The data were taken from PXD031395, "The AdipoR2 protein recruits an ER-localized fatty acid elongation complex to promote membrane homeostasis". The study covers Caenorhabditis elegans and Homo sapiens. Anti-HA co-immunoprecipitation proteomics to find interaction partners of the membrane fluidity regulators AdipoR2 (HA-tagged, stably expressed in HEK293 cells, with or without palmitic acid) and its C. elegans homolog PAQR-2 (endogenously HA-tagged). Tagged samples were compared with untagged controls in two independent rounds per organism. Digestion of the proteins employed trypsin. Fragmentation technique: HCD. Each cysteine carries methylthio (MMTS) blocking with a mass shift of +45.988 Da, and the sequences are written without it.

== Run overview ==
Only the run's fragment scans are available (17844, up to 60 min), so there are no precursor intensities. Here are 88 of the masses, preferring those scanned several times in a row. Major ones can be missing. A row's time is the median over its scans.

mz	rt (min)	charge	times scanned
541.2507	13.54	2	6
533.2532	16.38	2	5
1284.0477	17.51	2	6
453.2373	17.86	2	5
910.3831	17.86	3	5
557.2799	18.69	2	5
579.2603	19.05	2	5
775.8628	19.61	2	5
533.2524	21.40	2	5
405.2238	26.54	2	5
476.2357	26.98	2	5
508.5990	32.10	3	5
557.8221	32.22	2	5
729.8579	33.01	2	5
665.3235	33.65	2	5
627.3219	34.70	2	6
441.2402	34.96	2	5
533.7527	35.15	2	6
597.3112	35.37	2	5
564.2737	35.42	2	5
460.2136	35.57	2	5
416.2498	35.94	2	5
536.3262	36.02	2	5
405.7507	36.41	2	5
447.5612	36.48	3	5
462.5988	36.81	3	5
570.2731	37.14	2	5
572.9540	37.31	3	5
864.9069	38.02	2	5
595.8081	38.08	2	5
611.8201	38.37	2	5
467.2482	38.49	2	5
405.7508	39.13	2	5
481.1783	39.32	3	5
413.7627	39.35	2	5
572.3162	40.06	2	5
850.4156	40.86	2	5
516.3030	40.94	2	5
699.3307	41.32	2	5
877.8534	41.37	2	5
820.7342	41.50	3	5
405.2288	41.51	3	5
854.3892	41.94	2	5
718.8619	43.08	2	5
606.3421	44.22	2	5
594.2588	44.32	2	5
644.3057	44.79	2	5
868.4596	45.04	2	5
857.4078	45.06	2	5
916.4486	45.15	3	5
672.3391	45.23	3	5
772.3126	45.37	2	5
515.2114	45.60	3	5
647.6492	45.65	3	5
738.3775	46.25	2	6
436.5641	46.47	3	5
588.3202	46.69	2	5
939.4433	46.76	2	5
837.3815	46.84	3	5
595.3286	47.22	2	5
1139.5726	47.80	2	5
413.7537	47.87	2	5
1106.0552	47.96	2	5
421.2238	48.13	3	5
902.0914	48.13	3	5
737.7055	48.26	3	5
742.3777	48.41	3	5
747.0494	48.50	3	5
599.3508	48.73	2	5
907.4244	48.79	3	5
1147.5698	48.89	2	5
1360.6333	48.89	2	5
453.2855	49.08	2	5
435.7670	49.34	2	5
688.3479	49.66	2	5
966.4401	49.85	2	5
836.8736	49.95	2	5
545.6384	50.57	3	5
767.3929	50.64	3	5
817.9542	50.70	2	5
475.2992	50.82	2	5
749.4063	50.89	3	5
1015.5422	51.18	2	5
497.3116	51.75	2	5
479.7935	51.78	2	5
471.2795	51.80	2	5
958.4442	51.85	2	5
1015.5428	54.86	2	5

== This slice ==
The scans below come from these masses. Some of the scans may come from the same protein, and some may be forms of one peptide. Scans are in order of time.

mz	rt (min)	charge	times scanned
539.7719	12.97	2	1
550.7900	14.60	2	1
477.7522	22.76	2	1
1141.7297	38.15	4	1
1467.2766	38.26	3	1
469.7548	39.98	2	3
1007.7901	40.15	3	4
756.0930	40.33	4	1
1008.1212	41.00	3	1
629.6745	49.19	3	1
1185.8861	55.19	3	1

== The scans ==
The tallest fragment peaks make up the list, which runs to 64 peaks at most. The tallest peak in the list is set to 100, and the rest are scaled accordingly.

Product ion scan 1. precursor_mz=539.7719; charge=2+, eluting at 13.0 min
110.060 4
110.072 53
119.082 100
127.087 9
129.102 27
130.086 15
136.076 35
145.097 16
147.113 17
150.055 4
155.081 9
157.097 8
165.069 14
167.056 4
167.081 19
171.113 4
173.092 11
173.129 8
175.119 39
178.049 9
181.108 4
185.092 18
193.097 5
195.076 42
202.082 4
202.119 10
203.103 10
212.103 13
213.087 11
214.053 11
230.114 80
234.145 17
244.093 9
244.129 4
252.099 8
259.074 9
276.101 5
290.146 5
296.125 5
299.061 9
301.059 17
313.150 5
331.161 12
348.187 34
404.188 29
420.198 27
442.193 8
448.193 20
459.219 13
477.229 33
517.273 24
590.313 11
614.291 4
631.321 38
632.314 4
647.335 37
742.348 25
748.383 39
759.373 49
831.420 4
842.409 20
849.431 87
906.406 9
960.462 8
ID: TQTTGIENSK (prob. 99%)
Assigned peaks: 147.11 y1 +K; 234.15 y2 +S; 348.19 y3 +N; 477.23 y4 +E; 590.31 y5 +I; 647.34 y6 +G; 748.38 y7 +T; 849.43 y8 +T; 230.11 b2 +TQ; 331.16 b3 +T; 129.10 y1-H2O; 130.09 y1-NH3; 459.22 y4-H2O; 831.42 y8-H2O; 960.46 y9-NH3; 212.10 b2-H2O; 213.09 b2-NH3; 313.15 b3-H2O; 202.12 a2

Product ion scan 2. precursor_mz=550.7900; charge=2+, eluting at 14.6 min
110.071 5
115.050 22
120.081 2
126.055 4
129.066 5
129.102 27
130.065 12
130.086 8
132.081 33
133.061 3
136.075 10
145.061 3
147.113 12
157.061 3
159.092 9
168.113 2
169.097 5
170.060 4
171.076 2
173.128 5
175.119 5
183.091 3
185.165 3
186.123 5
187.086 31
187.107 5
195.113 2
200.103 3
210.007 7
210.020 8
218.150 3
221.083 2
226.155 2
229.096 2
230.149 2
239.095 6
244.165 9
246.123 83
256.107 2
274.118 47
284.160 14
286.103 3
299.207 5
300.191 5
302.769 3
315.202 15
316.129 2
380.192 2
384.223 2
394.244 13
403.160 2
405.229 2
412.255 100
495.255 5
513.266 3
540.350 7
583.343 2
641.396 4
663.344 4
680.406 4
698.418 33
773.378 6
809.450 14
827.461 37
ID: SWEGTKPPAK (prob. 99%)
Assigned peaks: 147.11 y1 +K; 218.15 y2 +A; 315.20 y3 +P; 412.26 y4 +P; 540.35 y5 +K; 641.40 y6 +T; 698.42 y7 +G; 827.46 y8 +E; 274.12 b2 +SW; 403.16 b3 +E; 129.10 y1-H2O; 130.09 y1-NH3; 394.24 y4-H2O; 680.41 y7-H2O; 809.45 y8-H2O; 405.23 y8-H2O(2+); 256.11 b2-H2O; 246.12 a2; 169.10 internal-PA; 195.11 internal-PP; 226.16 internal-KP; 230.15 internal-TK; 316.13 internal-WE; 384.22 internal-GTKP; 159.09 imm W

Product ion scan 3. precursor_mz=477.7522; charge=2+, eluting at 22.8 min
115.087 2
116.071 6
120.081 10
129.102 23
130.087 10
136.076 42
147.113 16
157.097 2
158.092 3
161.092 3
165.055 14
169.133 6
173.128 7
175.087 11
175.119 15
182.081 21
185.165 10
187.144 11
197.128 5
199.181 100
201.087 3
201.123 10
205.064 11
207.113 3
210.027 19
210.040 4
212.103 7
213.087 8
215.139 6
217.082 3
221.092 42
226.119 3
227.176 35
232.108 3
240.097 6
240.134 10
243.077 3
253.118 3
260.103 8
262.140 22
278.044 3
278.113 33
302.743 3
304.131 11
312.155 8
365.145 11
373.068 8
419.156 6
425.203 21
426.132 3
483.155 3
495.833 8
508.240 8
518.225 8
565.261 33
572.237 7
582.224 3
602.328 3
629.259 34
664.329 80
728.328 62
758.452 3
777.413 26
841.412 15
ID: ILVGM(+15.99)YDK (prob. 99%)
Assigned peaks: 147.11 y1 +K; 262.14 y2 +D; 425.20 y3 +Y; 572.24 y4 +M(+15.99); 629.26 y5 +G; 728.33 y6 +V; 841.41 y7 +L; 227.18 b2 +IL; 129.10 y1-H2O; 130.09 y1-NH3; 508.24 y4-CH4SO; 565.26 y5-CH4SO; 664.33 y6-CH4SO; 777.41 y7-CH4SO; 199.18 a2; 157.10 internal-VG; 205.06 internal-GM(+15.99); 304.13 internal-VGM(+15.99); 426.13 internal-M(+15.99)YD; 483.16 internal-GM(+15.99)YD; 136.08 imm Y

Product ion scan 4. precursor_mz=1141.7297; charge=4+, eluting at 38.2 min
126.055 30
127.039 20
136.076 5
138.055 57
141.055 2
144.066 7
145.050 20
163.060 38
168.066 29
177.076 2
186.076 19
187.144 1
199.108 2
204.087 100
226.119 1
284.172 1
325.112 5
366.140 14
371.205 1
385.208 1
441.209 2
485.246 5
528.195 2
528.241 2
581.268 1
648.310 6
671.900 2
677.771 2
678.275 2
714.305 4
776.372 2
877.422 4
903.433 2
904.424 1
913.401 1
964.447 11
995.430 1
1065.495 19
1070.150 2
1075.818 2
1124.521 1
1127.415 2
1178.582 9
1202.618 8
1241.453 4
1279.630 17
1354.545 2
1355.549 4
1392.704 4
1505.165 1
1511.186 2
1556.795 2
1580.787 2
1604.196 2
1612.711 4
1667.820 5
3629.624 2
ID: TPQNSADCTYN(+1540.53)LSSTLTLTSTQYNSHK at M+2 (prob. 90%)
Assigned peaks: 284.17 y2 +HK; 371.21 y3 +S; 485.25 y4 +N; 648.31 y5 +Y; 776.37 y6 +Q; 877.42 y7 +T; 964.45 y8 +S; 1065.50 y9 +T; 1178.58 y10 +L; 1279.63 y11 +T; 1392.70 y12 +L; 1580.79 y14 +ST; 1667.82 y15 +S; 199.11 b2 +TP; 441.21 b4 +QN; 528.24 b5 +S; 714.31 b7 +AD; 1127.42 b10 +CTY; 1241.45 b11 +N; 1354.55 b12 +L; 581.27 b6-H2O; 138.06 HexNAc fragment oxonium; 144.07 HexNAc fragment oxonium; 168.07 HexNAc-2H2O oxonium; 186.08 HexNAc-H2O oxonium; 204.09 HexNAc oxonium; 366.14 HexHexNAc oxonium; 528.20 Hex2HexNAc oxonium; 1511.19 Y0(2+); 1612.71 Y1(2+); 226.12 internal-PQ; 136.08 imm Y; 1355.55 b12 isotope

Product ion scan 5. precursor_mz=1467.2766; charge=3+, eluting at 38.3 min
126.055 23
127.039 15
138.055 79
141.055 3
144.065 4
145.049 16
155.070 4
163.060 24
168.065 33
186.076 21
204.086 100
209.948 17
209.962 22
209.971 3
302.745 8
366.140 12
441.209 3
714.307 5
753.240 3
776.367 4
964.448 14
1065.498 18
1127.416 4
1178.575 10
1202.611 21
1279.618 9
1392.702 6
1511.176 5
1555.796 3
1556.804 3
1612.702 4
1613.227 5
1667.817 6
ID: TPQNSADCTYN(+1378.48)LSSTLTLTSTQYNSHK (prob. 90%)
Assigned peaks: 776.37 y6; 964.45 y8 +ST; 1065.50 y9 +T; 1178.58 y10 +L; 1279.62 y11 +T; 1392.70 y12 +L; 1667.82 y15 +SST; 441.21 b4; 714.31 b7 +SAD; 1127.42 b10 +CTY; 138.06 HexNAc fragment oxonium; 144.07 HexNAc fragment oxonium; 168.07 HexNAc-2H2O oxonium; 186.08 HexNAc-H2O oxonium; 204.09 HexNAc oxonium; 366.14 HexHexNAc oxonium; 1511.18 Y0(2+); 1612.70 Y1(2+)

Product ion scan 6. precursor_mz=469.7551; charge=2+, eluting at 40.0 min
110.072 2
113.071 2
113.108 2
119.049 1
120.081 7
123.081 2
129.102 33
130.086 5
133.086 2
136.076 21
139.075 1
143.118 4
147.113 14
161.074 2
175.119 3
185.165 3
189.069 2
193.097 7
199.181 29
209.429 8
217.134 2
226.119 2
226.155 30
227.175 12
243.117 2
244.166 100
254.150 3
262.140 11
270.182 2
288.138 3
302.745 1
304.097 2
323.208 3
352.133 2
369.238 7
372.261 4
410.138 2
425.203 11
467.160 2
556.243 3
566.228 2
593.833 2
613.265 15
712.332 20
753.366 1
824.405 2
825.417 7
Against scan 3, the neutral mass is about 15.99 Da lighter. The peaks in common include scan 3's b2, y1, y2 and y3. Shifted by that mass: that scan's y4 to 556.24, y5 to 613.27, y6 to 712.33, y7 to 825.42.
ID: ILVGMYDK (prob. 99%)
Assigned peaks: 147.11 y1 +K; 262.14 y2 +D; 425.20 y3 +Y; 556.24 y4 +M; 613.27 y5 +G; 712.33 y6 +V; 825.42 y7 +L; 227.18 b2 +IL; 129.10 y1-H2O; 130.09 y1-NH3; 199.18 a2; 270.18 internal-LVG; 288.14 internal-VGM; 352.13 internal-GMY; 410.14 internal-MYD; 467.16 internal-GMYD; 136.08 imm Y

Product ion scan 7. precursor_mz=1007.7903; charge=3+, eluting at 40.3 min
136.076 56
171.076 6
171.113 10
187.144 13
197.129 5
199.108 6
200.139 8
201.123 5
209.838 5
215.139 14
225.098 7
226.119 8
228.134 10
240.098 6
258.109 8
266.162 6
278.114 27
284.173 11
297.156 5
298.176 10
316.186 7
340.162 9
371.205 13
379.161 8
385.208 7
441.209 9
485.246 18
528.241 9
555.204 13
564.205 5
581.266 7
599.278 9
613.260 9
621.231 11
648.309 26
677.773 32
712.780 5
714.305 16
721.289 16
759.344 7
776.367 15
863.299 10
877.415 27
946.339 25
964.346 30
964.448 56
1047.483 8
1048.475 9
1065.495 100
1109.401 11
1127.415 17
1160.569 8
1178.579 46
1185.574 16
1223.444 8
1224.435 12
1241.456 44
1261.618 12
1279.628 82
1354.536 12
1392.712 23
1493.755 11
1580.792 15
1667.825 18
ID: TPQNSADCTYNLSSTLTLTSTQYNSHK (prob. 70%); alternatively PTQNSADCTYNLSSTLTLTSTQYNSHK (prob. 25%)
Assigned peaks (first sequence): 284.17 y2 +HK; 371.21 y3 +S; 485.25 y4 +N; 648.31 y5 +Y; 776.37 y6 +Q; 877.42 y7 +T; 964.45 y8 +S; 1065.50 y9 +T; 1178.58 y10 +L; 1279.63 y11 +T; 1392.71 y12 +L; 1493.76 y13 +T; 1580.79 y14 +S; 1667.83 y15 +S; 199.11 b2 +TP; 441.21 b4 +QN; 528.24 b5 +S; 599.28 b6 +A; 714.31 b7 +D; 863.30 b8 +C; 964.35 b9 +T; 1127.42 b10 +Y; 1241.46 b11 +N; 1354.54 b12 +L; 266.16 y2-H2O; 759.34 y6-NH3; 1047.48 y9-H2O; 1048.48 y9-NH3; 1160.57 y10-H2O; 1261.62 y11-H2O; 581.27 b6-H2O; 946.34 b9-H2O; 1109.40 b10-H2O; 1223.44 b11-H2O; 1224.44 b11-NH3; 171.11 a2; 187.14 internal-TL-CO; 197.13 internal-TL-H2O; 200.14 internal-NL-CO; 201.12 internal-LS; 215.14 internal-TL; 225.10 internal-SH; 226.12 internal-PQ; 228.13 internal-NL; 278.11 internal-YN; 298.18 internal-TLT-H2O; 316.19 internal-TLT; 340.16 internal-PQN; 379.16 internal-TYN; 613.26 internal-PQNSAD; 136.08 imm Y

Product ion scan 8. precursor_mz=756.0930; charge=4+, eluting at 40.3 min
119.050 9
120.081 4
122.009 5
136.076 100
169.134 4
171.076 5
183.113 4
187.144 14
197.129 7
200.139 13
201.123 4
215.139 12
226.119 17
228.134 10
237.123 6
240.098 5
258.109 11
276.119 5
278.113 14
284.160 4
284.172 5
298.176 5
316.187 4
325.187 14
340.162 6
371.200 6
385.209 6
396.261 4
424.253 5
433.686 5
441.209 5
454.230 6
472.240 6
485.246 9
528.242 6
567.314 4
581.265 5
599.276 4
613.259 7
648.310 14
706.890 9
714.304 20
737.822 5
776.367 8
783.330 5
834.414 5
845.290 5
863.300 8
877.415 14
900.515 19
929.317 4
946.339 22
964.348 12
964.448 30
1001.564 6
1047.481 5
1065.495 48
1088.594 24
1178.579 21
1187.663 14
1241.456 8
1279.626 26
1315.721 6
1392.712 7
ID: TPQNSADCTYNLSSTLTLTSTQYNSHK (prob. 98%)
Assigned peaks: 284.17 y2 +HK; 371.20 y3 +S; 485.25 y4 +N; 648.31 y5 +Y; 776.37 y6 +Q; 877.42 y7 +T; 964.45 y8 +S; 1065.50 y9 +T; 1178.58 y10 +L; 1279.63 y11 +T; 1392.71 y12 +L; 834.41 y15(2+) +SST; 441.21 b4; 528.24 b5 +S; 599.28 b6 +A; 714.30 b7 +D; 863.30 b8 +C; 964.35 b9 +T; 1241.46 b11 +YN; 1047.48 y9-H2O; 581.27 b6-H2O; 845.29 b8-H2O; 946.34 b9-H2O; 183.11 internal-LS-H2O; 187.14 internal-TL-CO; 200.14 internal-NL-CO; 201.12 internal-LS; 215.14 internal-TL; 226.12 internal-PQ; 228.13 internal-NL; 258.11 internal-SST-H2O; 276.12 internal-SST; 278.11 internal-YN; 298.18 internal-TLT-H2O; 316.19 internal-TLT; 340.16 internal-PQN; 613.26 internal-PQNSAD; 136.08 imm Y
Likely also present: VPQVSTPTLVEVSR, 2+, precursor 756.42. Ions: 197.13 b2; 325.19 b3; 424.25 b4; 900.52 y8; 1001.56 y9; 1088.59 y10; 1187.66 y11; 1315.72 y12

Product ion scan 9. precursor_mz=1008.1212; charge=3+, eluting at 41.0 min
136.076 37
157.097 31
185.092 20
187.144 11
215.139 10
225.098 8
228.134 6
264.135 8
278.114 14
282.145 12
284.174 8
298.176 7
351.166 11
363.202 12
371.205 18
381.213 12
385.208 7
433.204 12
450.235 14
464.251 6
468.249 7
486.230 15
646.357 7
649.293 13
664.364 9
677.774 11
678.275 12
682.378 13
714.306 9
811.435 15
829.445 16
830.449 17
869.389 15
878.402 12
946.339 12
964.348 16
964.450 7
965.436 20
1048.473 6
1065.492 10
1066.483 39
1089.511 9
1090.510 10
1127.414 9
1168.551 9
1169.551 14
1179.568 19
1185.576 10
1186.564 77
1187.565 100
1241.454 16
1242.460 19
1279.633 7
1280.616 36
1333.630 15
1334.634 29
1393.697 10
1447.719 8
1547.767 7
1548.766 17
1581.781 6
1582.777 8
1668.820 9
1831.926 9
Against scan 8, the neutral mass is about 1.00 Da heavier. The peaks in common include that scan's b7, b9, b11, y2 and y3. Moved by the same mass: that scan's y5 to 649.29, y7 to 878.40, y8 to 965.44, y9 to 1066.48, y10 to 1179.57.
ID: TPQNSADCTYNLSSTLTLTSTQYN(+0.98)SHK (prob. 98%)
Assigned peaks: 284.17 y2 +HK; 371.21 y3 +S; 486.23 y4 +N(+0.98); 649.29 y5 +Y; 878.40 y7 +TQ; 965.44 y8 +S; 1066.48 y9 +T; 1179.57 y10 +L; 1280.62 y11 +T; 1393.70 y12 +L; 1581.78 y14 +ST; 1668.82 y15 +S; 714.31 b7; 964.35 b9 +CT; 1127.41 b10 +Y; 1241.45 b11 +N; 1048.47 y9-H2O; 946.34 b9-H2O; 136.08 imm Y; 1242.46 b11 isotope; 1582.78 y14 isotope

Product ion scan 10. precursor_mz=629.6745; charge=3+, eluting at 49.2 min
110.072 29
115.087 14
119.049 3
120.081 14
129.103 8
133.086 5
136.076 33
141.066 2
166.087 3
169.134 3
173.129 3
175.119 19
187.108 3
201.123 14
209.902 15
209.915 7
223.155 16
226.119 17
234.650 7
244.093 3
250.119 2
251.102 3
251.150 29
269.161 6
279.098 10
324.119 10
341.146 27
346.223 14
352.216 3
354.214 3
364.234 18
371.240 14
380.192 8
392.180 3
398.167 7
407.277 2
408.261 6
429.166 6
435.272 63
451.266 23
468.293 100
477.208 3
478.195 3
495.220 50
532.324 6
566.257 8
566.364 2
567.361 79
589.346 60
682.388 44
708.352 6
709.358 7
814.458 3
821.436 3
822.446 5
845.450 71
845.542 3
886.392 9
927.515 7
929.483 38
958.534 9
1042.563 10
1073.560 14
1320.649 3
ID: HLLAPGPQDIYDVPPVR (prob. 99%)
Assigned peaks: 175.12 y1 +R; 371.24 y3 +PV; 468.29 y4 +P; 234.65 y4(2+); 567.36 y5 +V; 682.39 y6 +D; 845.45 y7 +Y; 958.53 y8 +I; 1073.56 y9 +D; 251.15 b2 +HL; 364.23 b3 +L; 435.27 b4 +A; 532.32 b5 +P; 589.35 b6 +G; 814.46 b8 +PQ; 929.48 b9 +D; 1042.56 b10 +I; 1320.65 b12 +YD; 354.21 y3-NH3; 451.27 y4-NH3; 346.22 b3-H2O; 223.16 a2; 407.28 a4; 226.12 internal-PQ; 244.09 internal-QD; 251.10 internal-YD-CO; 279.10 internal-YD; 341.15 internal-PQD; 380.19 internal-PGPQ; 392.18 internal-DIY; 398.17 internal-GPQD; 495.22 internal-PGPQD; 110.07 imm H; 136.08 imm Y

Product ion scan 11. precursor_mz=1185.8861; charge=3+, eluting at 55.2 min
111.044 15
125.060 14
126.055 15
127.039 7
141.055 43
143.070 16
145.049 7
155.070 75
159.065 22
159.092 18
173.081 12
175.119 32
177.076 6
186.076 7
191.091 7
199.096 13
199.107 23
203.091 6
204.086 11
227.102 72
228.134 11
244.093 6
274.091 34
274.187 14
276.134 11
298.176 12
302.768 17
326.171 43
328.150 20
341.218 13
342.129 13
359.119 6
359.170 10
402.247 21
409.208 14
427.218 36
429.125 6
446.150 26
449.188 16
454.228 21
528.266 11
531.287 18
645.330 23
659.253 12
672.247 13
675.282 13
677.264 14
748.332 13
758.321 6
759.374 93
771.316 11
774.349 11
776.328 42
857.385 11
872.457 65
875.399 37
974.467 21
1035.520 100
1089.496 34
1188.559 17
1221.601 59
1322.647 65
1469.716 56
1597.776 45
ID: TPEVTCVVVDVSQDDPEVQFTWYINNEQVR (prob. 99%)
Assigned peaks: 175.12 y1 +R; 274.19 y2 +V; 402.25 y3 +Q; 531.29 y4 +E; 645.33 y5 +N; 759.37 y6 +N; 872.46 y7 +I; 1035.52 y8 +Y; 1221.60 y9 +W; 1322.65 y10 +T; 1469.72 y11 +F; 1597.78 y12 +Q; 199.11 b2 +TP; 328.15 b3 +E; 427.22 b4 +V; 528.27 b5 +T; 677.26 b6 +C; 776.33 b7 +V; 875.40 b8 +V; 974.47 b9 +V; 1089.50 b10 +D; 1188.56 b11 +V; 409.21 b4-H2O; 659.25 b6-H2O; 758.32 b7-H2O; 857.39 b8-H2O; 748.33 a7; 227.10 internal-PE; 228.13 internal-VQ; 244.09 internal-QD; 276.13 internal-QF; 326.17 internal-PEV; 342.13 internal-DPE; 359.12 internal-QDD; 446.15 internal-SQDD; 449.19 internal-VTCV; 454.23 internal-PEVQ; 675.28 internal-PEVTCV; 159.09 imm W

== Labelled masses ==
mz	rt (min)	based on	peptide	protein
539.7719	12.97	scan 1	TQTTGIENSK	-
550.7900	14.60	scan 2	SWEGTKPPAK	BCAR1
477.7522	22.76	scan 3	ILVGM(+15.99)YDK	BCAR1
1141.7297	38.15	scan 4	TPQNSADCTYN(+1540.53)LSSTLTLTSTQYNSHK at M+2	-
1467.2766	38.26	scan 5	TPQNSADCTYN(+1378.48)LSSTLTLTSTQYNSHK	-
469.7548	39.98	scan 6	ILVGMYDK	BCAR1
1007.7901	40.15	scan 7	TPQNSADCTYNLSSTLTLTSTQYNSHK (uncertain)	-
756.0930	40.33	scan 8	TPQNSADCTYNLSSTLTLTSTQYNSHK	-
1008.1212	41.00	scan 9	TPQNSADCTYNLSSTLTLTSTQYN(+0.98)SHK	-
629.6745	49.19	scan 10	HLLAPGPQDIYDVPPVR	BCAR1
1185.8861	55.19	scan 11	TPEVTCVVVDVSQDDPEVQFTWYINNEQVR	-

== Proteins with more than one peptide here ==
- Scans 2, 3, 6 and 10: 3 peptides of Breast cancer anti-estrogen resistance protein 1 (BCAR1, P56945). These scans cover residues 62-69, 202-211 and 239-255 of its 870 residues.